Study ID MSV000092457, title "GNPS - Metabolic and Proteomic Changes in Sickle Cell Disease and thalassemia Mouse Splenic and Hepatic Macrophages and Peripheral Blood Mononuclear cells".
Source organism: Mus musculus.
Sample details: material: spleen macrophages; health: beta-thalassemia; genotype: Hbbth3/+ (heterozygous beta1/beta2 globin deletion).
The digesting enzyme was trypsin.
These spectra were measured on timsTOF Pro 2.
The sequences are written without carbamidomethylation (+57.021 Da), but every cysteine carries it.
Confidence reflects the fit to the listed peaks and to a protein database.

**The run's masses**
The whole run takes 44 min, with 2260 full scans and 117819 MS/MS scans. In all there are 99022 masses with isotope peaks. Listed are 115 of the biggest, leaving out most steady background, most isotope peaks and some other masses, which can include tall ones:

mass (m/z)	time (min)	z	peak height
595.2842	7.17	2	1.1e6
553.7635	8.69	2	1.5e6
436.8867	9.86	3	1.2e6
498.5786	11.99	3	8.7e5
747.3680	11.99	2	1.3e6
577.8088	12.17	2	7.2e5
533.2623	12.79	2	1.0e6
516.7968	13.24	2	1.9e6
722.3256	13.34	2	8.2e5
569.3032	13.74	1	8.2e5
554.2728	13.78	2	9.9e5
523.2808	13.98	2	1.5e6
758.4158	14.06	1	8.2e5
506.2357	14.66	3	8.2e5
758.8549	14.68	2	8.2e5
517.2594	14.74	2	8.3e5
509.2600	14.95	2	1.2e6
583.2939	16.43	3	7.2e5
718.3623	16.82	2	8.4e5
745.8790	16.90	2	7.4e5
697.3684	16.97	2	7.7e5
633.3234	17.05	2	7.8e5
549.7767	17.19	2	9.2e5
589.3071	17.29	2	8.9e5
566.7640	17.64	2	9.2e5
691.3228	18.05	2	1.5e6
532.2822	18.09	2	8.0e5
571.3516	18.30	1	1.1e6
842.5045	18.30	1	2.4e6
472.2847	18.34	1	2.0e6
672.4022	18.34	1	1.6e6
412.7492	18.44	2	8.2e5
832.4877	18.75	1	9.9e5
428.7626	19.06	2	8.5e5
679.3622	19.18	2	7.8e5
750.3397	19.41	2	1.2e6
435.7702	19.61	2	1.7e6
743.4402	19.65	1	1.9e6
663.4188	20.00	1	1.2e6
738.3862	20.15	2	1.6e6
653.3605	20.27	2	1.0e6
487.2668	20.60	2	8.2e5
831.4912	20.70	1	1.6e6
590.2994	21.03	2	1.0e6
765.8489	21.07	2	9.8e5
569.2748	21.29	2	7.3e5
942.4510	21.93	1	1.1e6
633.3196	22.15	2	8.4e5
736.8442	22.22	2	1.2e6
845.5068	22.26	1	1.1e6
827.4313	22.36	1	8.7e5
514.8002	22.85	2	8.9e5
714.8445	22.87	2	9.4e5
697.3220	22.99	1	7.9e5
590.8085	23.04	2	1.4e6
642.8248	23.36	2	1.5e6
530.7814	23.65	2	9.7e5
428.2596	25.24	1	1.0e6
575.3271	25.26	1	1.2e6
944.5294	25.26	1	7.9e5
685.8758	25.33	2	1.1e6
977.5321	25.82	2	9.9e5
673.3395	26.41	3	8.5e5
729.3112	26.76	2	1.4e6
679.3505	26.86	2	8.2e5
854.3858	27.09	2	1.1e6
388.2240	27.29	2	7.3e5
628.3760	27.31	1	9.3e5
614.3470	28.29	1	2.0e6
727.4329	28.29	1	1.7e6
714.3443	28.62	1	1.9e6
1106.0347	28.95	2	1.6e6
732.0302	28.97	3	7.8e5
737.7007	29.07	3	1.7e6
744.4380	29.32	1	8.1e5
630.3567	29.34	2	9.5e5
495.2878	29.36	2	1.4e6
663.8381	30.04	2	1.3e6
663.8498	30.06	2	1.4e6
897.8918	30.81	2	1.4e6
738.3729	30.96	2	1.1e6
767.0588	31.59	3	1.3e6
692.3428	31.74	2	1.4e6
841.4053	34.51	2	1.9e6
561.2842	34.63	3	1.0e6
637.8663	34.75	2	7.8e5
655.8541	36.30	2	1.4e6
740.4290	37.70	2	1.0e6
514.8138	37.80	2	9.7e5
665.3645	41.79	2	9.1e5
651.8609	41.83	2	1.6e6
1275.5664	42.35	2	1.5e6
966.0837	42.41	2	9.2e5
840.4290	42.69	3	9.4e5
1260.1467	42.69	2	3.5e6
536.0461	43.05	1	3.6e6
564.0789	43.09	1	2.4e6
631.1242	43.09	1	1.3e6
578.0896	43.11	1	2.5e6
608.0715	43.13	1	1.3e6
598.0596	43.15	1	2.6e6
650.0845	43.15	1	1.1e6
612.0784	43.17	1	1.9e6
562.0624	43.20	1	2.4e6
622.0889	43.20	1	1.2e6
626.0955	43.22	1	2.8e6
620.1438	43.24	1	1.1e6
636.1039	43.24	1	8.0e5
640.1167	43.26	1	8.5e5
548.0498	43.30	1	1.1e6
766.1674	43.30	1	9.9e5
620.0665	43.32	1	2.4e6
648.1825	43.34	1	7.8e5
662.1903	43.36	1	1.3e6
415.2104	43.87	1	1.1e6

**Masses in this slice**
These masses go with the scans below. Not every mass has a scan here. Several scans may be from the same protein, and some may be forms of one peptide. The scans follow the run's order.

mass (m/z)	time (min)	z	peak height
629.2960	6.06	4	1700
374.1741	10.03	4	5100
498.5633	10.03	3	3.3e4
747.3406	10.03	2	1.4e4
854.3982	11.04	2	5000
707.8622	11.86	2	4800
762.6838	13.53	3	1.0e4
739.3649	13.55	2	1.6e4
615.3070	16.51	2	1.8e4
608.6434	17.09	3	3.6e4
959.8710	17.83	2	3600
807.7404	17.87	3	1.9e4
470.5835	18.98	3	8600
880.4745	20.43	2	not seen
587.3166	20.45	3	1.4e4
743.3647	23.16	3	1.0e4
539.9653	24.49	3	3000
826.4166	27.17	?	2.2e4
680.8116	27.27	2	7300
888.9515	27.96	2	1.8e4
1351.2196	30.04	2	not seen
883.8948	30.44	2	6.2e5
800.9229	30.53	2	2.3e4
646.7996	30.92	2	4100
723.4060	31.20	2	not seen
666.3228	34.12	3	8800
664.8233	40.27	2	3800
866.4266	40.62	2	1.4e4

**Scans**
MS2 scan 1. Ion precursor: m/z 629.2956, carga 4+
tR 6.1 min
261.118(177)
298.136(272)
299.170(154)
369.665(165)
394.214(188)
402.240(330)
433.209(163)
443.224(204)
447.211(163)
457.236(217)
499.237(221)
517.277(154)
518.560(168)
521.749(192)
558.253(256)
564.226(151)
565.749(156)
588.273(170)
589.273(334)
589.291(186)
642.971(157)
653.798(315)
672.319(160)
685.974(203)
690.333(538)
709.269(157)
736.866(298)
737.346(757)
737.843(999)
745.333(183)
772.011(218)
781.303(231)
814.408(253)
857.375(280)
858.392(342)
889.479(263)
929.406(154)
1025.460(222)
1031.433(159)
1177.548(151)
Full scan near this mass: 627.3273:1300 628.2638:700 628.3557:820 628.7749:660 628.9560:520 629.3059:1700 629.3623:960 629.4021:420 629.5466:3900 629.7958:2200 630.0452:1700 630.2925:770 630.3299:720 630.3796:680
Explained peaks: no assignments
Top candidate: unassigned

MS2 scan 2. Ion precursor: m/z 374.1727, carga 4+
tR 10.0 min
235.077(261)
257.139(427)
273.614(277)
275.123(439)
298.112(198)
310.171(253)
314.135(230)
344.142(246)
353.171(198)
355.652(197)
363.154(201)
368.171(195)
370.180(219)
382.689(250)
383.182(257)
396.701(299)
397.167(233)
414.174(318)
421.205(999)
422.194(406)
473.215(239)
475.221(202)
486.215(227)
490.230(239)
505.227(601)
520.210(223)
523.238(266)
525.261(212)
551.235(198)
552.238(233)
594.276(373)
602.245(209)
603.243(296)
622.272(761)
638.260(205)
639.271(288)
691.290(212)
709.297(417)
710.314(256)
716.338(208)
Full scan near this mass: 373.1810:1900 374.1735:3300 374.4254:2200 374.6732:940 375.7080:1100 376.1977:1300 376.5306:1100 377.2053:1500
Explained peaks:
  310.171 y2 +YK
  525.261 y4 +SQ
  622.272 b5
  709.297 b6 +S
  421.205 y3-NH3
  691.290 b6-H2O
  594.276 a5
  414.174 int(EFH)
  422.194 int(FHH)
  551.235 int(EFHH)
Top candidate: AEFHHSIM[Oxidation]SQYK, probable

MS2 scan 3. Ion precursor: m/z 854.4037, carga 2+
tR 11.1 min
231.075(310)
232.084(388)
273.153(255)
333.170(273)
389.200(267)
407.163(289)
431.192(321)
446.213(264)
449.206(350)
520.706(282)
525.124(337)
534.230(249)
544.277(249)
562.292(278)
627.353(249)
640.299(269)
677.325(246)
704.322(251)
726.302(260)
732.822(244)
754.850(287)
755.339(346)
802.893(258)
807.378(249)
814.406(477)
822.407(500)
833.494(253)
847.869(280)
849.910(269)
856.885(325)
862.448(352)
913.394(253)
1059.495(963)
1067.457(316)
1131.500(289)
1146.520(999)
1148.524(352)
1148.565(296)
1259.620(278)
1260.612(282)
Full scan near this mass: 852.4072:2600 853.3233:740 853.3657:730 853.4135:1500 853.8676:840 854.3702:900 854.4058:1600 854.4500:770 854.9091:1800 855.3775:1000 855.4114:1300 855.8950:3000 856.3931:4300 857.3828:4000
Explained peaks:
  333.170 y3 +GEK
  1059.495 y9
  1146.520 y10 +S
  1259.620 y11 +I
  449.206 b4
  562.292 b5 +I
  431.192 b4-H2O
  544.277 b5-H2O
  822.407 p-CH4SO^2
  1260.612 y11 13C
Top candidate: TVTM[Oxidation]ISPEDEQKGEK, probable

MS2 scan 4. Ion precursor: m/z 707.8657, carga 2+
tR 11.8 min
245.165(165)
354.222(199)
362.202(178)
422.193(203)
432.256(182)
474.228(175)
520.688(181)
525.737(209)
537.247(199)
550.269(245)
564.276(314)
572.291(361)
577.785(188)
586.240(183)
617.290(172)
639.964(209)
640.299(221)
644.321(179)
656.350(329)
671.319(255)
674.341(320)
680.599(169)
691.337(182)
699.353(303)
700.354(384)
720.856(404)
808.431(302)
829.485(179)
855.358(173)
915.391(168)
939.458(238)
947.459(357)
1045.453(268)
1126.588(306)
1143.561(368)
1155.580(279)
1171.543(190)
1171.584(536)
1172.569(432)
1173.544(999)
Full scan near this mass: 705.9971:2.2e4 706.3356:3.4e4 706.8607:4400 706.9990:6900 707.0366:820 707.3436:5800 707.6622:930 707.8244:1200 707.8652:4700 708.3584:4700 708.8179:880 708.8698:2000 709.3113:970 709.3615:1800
Explained peaks:
  829.485 y7
  586.240 b5
  577.785 b10^2
  656.350 y6-NH3
  699.353 p-NH3^2
Top candidate: AQQEERLEGINK, possible

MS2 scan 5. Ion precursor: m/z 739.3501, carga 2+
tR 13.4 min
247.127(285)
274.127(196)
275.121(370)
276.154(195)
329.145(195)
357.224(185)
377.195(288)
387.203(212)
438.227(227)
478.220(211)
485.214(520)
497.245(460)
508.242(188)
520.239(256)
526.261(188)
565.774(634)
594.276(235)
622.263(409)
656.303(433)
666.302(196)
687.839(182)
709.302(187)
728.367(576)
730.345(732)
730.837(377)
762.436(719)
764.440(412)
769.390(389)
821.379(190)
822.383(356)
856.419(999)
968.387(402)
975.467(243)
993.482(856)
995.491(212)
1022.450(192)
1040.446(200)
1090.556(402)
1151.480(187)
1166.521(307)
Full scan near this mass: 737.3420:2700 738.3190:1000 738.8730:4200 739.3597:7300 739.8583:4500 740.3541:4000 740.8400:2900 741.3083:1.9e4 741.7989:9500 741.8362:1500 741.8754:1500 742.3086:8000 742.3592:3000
Explained peaks:
  438.227 y3 +QYK
  656.303 y5 +MS
  769.390 y6 +I
  856.419 y7 +S
  993.482 y8 +H
  497.245 y8^2
  565.774 y9^2 +H
  485.214 b4
  622.263 b5 +H
  709.302 b6 +S
  822.383 b7 +I
  1040.446 b9 +MS
  666.302 b11^2 +QY
  508.242 y4-NH3
  975.467 y8-H2O
  1022.450 b9-H2O
  1151.480 b10-NH3
  594.276 a5
  730.345 p-H2O^2
  730.837 p-NH3^2
Top candidate: AEFHHSIMSQYK, confident

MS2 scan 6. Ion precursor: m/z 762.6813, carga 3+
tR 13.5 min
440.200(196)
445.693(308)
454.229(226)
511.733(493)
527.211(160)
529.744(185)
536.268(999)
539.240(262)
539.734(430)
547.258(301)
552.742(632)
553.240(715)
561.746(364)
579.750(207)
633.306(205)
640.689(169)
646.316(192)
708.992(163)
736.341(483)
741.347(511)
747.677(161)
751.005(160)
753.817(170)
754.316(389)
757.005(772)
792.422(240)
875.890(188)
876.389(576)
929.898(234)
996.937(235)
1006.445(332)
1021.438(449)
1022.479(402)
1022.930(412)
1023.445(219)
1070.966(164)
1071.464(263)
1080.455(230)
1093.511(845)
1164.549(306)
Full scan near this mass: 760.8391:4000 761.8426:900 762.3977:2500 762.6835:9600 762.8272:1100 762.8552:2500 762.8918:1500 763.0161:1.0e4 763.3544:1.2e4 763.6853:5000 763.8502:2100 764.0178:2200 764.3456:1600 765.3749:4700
Explained peaks: no assignments
Top candidate: not identified

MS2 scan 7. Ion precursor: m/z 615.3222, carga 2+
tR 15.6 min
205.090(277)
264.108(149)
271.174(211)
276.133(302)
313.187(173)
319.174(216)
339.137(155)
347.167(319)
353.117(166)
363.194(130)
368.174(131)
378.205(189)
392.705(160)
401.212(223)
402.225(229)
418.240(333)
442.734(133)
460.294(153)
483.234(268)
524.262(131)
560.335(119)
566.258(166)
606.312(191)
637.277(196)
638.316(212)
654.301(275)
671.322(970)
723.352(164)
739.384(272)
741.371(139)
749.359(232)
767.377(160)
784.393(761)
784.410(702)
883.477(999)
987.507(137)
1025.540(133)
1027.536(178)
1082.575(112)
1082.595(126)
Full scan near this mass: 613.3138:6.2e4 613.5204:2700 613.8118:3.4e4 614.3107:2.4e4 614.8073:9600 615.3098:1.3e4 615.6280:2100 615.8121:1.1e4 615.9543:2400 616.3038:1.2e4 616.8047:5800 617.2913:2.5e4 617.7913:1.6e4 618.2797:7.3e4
Explained peaks:
  363.194 y3 +TSR
  671.322 y6 +GNH
  784.410 y7 +L
  392.705 y7^2
  883.477 y8 +V
  1025.540 y10 +AA
  1082.575 y11 +G
  276.133 b3 +FGA
  347.167 b4 +A
  483.234 y4-NH3
  654.301 y6-NH3
  767.377 y7-NH3
  319.174 a4
  606.312 p-H2O^2
Top candidate: FGAAVLGNHTSR, confident

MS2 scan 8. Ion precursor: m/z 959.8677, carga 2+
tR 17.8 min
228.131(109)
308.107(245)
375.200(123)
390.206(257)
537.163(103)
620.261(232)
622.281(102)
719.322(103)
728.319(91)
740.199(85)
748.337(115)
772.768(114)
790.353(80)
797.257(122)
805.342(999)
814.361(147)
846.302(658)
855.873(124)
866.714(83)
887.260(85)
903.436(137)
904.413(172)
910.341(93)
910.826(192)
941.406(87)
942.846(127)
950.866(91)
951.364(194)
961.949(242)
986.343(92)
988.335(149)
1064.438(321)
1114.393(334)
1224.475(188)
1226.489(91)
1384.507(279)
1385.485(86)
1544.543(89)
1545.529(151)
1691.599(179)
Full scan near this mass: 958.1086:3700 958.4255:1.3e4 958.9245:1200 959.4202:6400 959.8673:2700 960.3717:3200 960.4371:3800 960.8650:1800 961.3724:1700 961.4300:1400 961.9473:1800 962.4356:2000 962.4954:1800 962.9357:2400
Explained peaks:
  390.206 y3 +NTR
  620.261 y5 +DD
  805.342 y7 +GQ
  904.413 y8 +V
  1064.438 y9 +C
  1224.475 y10 +C
  1384.507 y11 +C
  1544.543 y12 +C
  772.768 y12^2
  1691.599 y13 +F
  846.302 y13^2
  910.341 y14^2 +Q
  228.131 b2 +VQ
  375.200 b3 +F
  1114.393 b8
  950.866 p-H2O^2
  951.364 p-NH3^2
  308.107 int(FC)
Top candidate: VQFCCCCVGQDDNTR, confident

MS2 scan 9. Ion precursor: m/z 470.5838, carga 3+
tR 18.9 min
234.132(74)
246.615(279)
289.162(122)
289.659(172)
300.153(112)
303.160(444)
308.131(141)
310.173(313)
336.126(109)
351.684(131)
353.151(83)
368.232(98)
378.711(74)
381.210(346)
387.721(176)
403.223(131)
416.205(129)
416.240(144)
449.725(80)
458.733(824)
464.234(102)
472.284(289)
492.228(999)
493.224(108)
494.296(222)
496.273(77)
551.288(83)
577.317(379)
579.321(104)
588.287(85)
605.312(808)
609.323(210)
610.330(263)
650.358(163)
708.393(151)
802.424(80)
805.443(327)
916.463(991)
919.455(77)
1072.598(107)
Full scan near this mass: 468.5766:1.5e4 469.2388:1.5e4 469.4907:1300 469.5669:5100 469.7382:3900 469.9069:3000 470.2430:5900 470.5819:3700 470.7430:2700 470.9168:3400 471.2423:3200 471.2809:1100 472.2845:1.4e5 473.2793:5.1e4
Explained peaks:
  492.228 b4
  605.312 b5 +L
  805.443 b7 +SL
  1072.598 b10 +IGP
  464.234 a4
  577.317 a5
Top candidate: AFLCLSLIGPYR, unlikely; else TVSTSRQTMRSR, unlikely
More than one peptide fits the precursor and some of the fragments.

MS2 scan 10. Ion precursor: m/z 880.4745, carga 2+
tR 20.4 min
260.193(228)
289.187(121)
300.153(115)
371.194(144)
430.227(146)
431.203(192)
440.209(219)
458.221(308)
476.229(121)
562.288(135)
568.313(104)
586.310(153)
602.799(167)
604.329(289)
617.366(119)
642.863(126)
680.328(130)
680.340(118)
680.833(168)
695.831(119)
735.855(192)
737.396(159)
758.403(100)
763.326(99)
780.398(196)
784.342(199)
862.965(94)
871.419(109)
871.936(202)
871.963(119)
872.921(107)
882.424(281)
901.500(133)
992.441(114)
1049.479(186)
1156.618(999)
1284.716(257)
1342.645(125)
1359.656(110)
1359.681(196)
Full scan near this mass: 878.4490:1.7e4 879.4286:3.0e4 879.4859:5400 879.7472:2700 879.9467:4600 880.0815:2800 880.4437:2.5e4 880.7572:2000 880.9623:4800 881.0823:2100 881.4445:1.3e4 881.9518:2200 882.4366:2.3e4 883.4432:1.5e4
Explained peaks:
  260.193 y2 +LK
  1156.618 y10
  1284.716 y11 +K
  642.863 y11^2
  476.229 b5
  604.329 b6 +K
  901.500 b9 +PTV
  458.221 b5-H2O
  586.310 b6-H2O
  871.963 p-NH3^2
Top candidate: SLSSTKPTVNEQDLLK, probable

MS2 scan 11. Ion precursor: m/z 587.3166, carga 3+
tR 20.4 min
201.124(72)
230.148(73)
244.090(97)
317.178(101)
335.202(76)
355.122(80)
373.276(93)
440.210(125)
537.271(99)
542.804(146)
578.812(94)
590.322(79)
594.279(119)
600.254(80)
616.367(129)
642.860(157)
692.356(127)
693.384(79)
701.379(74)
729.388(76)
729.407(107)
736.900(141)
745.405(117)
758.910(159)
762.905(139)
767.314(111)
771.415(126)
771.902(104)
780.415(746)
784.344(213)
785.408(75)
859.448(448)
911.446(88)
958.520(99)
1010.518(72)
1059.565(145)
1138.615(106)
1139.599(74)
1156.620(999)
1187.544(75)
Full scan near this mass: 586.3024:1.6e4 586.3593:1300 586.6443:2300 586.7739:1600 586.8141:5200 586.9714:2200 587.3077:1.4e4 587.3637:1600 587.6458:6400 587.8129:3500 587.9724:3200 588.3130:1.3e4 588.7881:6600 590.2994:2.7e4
Explained peaks:
  373.276 y3 +LLK
  616.367 y5 +QD
  745.405 y6 +E
  859.448 y7 +N
  958.520 y8 +V
  1059.565 y9 +T
  1156.620 y10 +P
  578.812 y10^2
  642.860 y11^2 +K
  693.384 y12^2 +T
  736.900 y13^2 +S
  780.415 y14^2 +S
  201.124 b2 +SL
  701.379 b7
  1138.615 y10-H2O
  1139.599 y10-NH3
  771.415 y14-H2O^2
  771.902 y14-NH3^2
  785.408 b8-NH3
  230.148 int(TK)
  244.090 int(NE)
  317.178 int(STK)
Top candidate: SLSSTKPTVNEQDLLK, confident

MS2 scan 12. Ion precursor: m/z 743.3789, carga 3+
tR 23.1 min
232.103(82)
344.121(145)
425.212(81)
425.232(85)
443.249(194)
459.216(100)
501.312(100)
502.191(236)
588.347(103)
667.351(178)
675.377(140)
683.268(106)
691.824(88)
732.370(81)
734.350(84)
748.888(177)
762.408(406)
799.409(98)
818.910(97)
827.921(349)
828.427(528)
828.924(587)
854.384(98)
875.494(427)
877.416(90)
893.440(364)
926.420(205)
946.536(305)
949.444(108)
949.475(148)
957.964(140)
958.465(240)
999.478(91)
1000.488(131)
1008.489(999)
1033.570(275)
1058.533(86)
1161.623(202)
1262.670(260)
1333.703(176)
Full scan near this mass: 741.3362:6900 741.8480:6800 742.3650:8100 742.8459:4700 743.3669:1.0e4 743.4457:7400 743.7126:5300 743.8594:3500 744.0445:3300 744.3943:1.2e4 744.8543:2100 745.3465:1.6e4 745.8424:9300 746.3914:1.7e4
Explained peaks:
  501.312 y4
  588.347 y5 +S
  675.377 y6 +S
  762.408 y7 +S
  875.494 y8 +L
  946.536 y9 +A
  1033.570 y10 +S
  1161.623 y11 +Q
  1262.670 y12 +T
  1333.703 y13 +A
  667.351 y13^2
  748.888 y14^2 +Y
  799.409 y15^2 +T
  827.921 y16^2 +G
  893.440 y17^2 +M
  957.964 y18^2 +E
  1008.489 y19^2 +T
  443.249 b4
  818.910 y16-H2O^2
  949.444 y18-NH3^2
  999.478 y19-H2O^2
  877.416 b8-H2O
  828.427 y16^2 13C
  828.924 y16^2 13C2
  958.465 y18^2 13C
Top candidate: LVTEMGTYATQSALSSSRPTK, confident

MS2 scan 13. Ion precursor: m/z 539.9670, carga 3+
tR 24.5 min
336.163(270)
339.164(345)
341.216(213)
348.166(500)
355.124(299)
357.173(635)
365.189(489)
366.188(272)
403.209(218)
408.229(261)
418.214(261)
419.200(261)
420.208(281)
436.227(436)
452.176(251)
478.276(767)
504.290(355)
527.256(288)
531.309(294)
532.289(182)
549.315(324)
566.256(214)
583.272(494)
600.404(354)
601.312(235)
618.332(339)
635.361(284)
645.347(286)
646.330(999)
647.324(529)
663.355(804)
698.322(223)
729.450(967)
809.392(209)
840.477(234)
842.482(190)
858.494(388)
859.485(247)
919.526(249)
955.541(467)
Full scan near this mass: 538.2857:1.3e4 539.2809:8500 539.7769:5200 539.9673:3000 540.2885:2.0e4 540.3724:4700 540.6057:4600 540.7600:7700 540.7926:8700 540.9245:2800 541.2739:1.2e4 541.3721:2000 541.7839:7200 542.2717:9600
Explained peaks:
  600.404 y5
  729.450 y6 +E
  858.494 y7 +E
  955.541 y8 +P
  478.276 y8^2
  365.189 b3 +QVH
  436.227 b4 +A
  549.315 b5 +L
  663.355 b6 +N
  840.477 y7-H2O
  348.166 b3-NH3
  418.214 b4-H2O
  419.200 b4-NH3
  531.309 b5-H2O
  532.289 b5-NH3
  645.347 b6-H2O
  646.330 b6-NH3
  635.361 a6
  339.164 int(ENL-H2O)
  341.216 int(NLI)
  357.173 int(ENL)
  583.272 int(PEENL)
Top candidate: QVHALNPEENLIIK, confident

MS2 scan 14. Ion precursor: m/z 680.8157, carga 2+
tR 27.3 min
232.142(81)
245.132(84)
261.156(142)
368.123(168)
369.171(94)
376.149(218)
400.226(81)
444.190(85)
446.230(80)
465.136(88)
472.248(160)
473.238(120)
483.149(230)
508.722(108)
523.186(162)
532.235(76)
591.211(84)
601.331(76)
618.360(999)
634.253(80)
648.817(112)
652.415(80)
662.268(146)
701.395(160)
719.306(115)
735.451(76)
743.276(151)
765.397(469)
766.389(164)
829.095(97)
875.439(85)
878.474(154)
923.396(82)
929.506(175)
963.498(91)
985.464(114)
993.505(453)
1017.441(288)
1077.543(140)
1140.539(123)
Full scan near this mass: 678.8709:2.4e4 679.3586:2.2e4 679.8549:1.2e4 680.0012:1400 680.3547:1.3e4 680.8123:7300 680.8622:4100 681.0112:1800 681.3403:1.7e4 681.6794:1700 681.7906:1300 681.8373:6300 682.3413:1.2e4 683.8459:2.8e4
Explained peaks:
  261.156 y2 +NK
  618.360 y5 +PFI
  765.397 y6 +M[Oxidation]
  878.474 y7 +L
  993.505 y8 +D
  1140.539 y9 +M[Oxidation]
  368.123 b3 +GYM[Oxidation]
  483.149 b4 +D
  743.276 b6 +LM[Oxidation]
  601.331 y5-NH3
  701.395 y6-CH4SO
  929.506 y8-CH4SO
  465.136 b4-H2O
  532.235 b5-CH4SO
  923.396 b8-CH4SO
  648.817 p-CH4SO^2
  523.186 int(M[Oxidation]DLM[Oxidation])
Top candidate: GYM[Oxidation]DLM[Oxidation]PFINK, confident

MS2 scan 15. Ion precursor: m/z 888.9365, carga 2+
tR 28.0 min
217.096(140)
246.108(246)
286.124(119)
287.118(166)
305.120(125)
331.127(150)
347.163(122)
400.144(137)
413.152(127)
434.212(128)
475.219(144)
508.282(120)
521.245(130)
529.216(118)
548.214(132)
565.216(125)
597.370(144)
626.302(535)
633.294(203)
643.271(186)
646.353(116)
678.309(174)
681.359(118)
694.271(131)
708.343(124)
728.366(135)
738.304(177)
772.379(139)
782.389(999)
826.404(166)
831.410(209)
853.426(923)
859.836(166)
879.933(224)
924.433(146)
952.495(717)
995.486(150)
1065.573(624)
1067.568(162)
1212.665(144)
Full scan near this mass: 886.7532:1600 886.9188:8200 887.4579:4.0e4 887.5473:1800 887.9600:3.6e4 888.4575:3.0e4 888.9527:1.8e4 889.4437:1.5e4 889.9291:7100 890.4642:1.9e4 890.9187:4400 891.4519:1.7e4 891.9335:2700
Explained peaks:
  626.302 y5
  782.389 y7 +GV
  853.426 y8 +A
  952.495 y9 +V
  1065.573 y10 +L
  1212.665 y11 +F
  728.366 y14^2 +AGD
  565.216 b6
  924.433 b9 +FLV
  995.486 b10 +A
  708.343 y6-NH3
  217.096 b2-H2O
  694.271 b7-H2O
  879.933 p-H2O^2
  246.108 int(SSA)
  331.127 int(SAGD)
Top candidate: FSSAGDFLVAGVGQEHR, probable

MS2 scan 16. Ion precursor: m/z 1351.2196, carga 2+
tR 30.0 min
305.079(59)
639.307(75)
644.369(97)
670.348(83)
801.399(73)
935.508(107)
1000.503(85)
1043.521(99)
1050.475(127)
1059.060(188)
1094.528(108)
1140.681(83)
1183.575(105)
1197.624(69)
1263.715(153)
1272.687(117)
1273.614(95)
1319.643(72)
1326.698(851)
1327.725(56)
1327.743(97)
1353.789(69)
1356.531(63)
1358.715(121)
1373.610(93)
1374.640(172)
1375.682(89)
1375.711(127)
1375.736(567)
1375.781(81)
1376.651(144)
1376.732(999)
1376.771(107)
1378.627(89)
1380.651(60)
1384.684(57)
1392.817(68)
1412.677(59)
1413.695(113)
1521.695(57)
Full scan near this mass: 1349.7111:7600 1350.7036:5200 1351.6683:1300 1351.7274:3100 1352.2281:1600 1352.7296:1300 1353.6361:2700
Explained peaks: no assignments
Top candidate: unknown

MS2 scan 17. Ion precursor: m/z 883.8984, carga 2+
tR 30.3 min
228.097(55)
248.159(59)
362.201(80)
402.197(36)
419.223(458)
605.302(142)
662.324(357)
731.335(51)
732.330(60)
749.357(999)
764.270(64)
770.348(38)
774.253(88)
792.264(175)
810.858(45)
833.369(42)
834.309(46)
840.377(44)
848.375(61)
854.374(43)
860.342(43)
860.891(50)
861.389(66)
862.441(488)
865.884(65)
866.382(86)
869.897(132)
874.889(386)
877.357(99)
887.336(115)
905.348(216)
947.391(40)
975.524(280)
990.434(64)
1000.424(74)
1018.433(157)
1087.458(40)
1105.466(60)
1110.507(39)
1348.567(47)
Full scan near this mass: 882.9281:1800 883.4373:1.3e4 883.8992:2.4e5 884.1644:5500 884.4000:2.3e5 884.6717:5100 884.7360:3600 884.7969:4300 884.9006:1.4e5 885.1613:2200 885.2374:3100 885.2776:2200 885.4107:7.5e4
Explained peaks: no assignments
Top candidate: not identified

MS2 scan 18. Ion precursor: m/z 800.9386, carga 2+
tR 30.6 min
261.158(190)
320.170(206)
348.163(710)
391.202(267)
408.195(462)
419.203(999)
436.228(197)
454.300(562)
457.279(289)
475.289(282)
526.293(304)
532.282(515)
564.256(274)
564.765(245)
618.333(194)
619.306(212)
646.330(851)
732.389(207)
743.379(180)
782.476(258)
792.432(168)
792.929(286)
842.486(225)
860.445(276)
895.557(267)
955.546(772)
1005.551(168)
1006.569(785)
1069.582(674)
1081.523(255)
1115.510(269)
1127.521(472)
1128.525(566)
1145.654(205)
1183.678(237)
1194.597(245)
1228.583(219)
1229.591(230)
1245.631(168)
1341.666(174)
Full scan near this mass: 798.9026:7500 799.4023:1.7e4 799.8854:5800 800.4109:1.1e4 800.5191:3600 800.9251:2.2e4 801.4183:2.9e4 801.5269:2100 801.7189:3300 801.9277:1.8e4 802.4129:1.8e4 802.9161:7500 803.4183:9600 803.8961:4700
Against scan 13, the neutral mass is about 17.02 Da lighter. Recurring here: that scan's y8. Moved by the same mass: that scan's b3 to 348.163, b4 to 419.203, b6 to 646.330.
Explained peaks:
  955.546 y8
  1069.582 y9 +N
  348.163 b3 +[Gln->pyro-Glu]-QVH
  419.203 b4 +A
  532.282 b5 +L
  646.330 b6 +N
  743.379 b7 +P
  1115.510 b10 +EEN
  1228.583 b11 +L
  1341.666 b12 +I
  526.293 y9-H2O^2
  320.170 a3
  618.333 a6
  792.432 p-NH3^2
  436.228 int(HALN)
  454.300 int(NLII)
  792.929 p-NH3^2 13C
  1229.591 b11 13C
Top candidate: [Gln->pyro-Glu]-QVHALNPEENLIIK, confident

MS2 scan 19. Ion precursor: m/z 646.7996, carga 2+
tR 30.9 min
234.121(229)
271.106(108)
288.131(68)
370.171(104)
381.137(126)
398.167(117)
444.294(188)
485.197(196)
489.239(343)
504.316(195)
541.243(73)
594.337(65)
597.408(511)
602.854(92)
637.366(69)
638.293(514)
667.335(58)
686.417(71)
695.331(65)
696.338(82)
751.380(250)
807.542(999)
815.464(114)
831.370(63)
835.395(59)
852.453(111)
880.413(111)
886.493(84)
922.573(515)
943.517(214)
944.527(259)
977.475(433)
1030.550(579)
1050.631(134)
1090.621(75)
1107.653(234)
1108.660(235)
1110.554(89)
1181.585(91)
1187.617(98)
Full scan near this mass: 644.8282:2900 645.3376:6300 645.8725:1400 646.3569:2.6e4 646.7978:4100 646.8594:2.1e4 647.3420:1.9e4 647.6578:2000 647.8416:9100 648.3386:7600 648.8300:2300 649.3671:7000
Explained peaks:
  541.243 y4
  638.293 y5 +P
  751.380 y6 +L
  880.413 y7 +E
  977.475 y8 +P
  489.239 y8^2
  288.131 a2
Top candidate: WEPELPSCFK, confident
Further peaks fit a co-eluting peptide: SPGQDPIPIVLR, charge 2, m/z 646.37; its peaks: b4 370.171, b5 485.197, y5 597.408, b7 695.331, y7 807.542, y8 922.573, y9 1050.631, y10 1107.653

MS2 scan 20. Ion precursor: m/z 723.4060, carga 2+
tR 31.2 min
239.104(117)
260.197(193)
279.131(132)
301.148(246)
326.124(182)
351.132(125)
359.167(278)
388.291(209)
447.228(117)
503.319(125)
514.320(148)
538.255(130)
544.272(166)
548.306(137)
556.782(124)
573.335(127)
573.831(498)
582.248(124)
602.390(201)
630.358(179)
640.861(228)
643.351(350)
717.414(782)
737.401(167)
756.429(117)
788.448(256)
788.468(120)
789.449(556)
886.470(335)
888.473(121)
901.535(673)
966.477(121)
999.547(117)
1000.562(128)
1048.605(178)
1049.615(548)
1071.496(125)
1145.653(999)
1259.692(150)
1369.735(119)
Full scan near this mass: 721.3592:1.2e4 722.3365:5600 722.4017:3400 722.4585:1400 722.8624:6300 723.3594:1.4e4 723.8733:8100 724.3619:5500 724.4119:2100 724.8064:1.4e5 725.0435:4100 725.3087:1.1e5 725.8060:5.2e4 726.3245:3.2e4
Explained peaks:
  260.197 y2 +LK
  388.291 y3 +K
  503.319 y4 +D
  602.390 y5 +V
  717.414 y6 +D
  788.448 y7 +A
  901.535 y8 +L
  1048.605 y9 +F
  1145.653 y10 +P
  573.335 y10^2
  1259.692 y11 +N
  630.358 y11^2
  301.148 b3 +SVN
Top candidate: SVNPFLADVDKLK, confident

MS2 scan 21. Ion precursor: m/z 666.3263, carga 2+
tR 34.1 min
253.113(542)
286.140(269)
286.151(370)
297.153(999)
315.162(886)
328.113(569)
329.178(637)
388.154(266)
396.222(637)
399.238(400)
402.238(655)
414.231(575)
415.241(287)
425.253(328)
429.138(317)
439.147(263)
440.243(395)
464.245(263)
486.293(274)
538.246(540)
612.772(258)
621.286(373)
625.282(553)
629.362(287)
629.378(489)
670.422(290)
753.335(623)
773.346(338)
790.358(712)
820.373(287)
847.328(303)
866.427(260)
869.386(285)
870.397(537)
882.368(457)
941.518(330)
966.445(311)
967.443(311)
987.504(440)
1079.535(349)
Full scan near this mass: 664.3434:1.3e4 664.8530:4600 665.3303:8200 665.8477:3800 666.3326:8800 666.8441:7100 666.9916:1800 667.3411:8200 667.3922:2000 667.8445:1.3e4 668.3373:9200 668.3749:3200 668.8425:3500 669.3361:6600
Explained peaks:
  253.113 y2 +SF
  790.358 y7
  315.162 b3 +NVT
  414.231 b4 +V
  869.386 b8
  966.445 b9 +P
  1079.535 b10 +I
  297.153 b3-H2O
  396.222 b4-H2O
  328.113 int(PDD)
  329.178 int(TVQ)
  538.246 int(PDDPI)
  967.443 b9 13C
Top candidate: NVTVQPDDPISF, confident

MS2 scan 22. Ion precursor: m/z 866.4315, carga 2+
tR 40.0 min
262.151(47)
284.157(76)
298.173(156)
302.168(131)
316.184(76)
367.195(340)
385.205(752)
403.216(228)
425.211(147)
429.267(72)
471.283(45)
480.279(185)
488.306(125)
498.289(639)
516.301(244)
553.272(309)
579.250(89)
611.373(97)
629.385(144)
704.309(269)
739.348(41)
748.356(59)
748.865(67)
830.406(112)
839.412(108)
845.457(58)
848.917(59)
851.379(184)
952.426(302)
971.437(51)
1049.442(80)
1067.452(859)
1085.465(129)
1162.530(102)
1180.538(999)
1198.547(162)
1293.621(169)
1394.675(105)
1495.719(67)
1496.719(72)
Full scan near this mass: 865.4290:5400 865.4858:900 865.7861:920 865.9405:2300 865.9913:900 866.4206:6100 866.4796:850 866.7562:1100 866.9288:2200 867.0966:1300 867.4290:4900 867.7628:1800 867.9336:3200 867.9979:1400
Explained peaks: no assignments
Top candidate: unknown

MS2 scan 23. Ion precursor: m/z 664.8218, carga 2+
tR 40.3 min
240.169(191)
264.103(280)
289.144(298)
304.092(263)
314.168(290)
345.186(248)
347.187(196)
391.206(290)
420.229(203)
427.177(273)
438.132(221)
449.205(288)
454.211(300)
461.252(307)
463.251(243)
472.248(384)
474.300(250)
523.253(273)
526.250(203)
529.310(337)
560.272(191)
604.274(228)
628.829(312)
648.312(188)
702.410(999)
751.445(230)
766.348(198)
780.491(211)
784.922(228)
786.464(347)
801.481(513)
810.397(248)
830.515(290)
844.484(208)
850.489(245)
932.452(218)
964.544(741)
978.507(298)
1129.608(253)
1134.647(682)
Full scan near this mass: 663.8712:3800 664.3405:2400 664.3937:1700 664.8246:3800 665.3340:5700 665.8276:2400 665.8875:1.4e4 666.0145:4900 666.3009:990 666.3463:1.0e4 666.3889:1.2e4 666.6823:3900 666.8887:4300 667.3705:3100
Explained peaks: no assignments
Top candidate: GYMDLMPFINK, possible

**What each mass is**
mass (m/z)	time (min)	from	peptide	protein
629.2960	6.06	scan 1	unassigned	-
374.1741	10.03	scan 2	AEFHHSIM[Oxidation]SQYK	DSG1 of Homo sapiens, a contaminant
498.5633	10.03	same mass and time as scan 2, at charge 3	AEFHHSIM[Oxidation]SQYK	DSG1 of Homo sapiens, a contaminant
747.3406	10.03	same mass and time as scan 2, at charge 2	AEFHHSIM[Oxidation]SQYK	DSG1 of Homo sapiens, a contaminant
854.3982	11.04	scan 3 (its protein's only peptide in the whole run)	TVTM[Oxidation]ISPEDEQKGEK	Kiaa0513 (rests on one peptide)
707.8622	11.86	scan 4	AQQEERLEGINK (uncertain)	Aif1, if the peptide is right
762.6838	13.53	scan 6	unassigned	-
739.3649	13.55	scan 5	AEFHHSIMSQYK	DSG1 of Homo sapiens, a contaminant
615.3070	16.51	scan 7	FGAAVLGNHTSR	Fkbp15
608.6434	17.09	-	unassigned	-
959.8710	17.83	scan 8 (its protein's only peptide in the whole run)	VQFCCCCVGQDDNTR	Daglb (rests on one peptide)
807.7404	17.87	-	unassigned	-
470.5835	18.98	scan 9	AFLCLSLIGPYR (only a guess)	Pdcd11, if the peptide is right
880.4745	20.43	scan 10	SLSSTKPTVNEQDLLK	Vps4b
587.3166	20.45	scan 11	SLSSTKPTVNEQDLLK	Vps4b
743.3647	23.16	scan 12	LVTEMGTYATQSALSSSRPTK	Copb1
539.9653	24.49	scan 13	QVHALNPEENLIIK	Dram2
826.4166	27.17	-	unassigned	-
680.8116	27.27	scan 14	GYM[Oxidation]DLM[Oxidation]PFINK	Txnl1
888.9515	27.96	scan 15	FSSAGDFLVAGVGQEHR	Rrp9
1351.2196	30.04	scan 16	unassigned	-
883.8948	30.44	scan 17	unassigned	-
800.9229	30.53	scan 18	[Gln->pyro-Glu]-QVHALNPEENLIIK	Dram2
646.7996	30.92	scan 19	WEPELPSCFK	Cr1l
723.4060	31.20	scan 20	SVNPFLADVDKLK	Ckap5
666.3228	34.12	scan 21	NVTVQPDDPISF	Copb1
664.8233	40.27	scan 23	GYMDLMPFINK (uncertain)	Txnl1, if the peptide is right
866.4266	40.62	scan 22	unassigned	-

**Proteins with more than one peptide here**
- Scans 12 and 21: 2 peptides of Coatomer subunit beta (Copb1, Q9JIF7). These scans cover residues 514-534 and 662-673 of its 953 residues.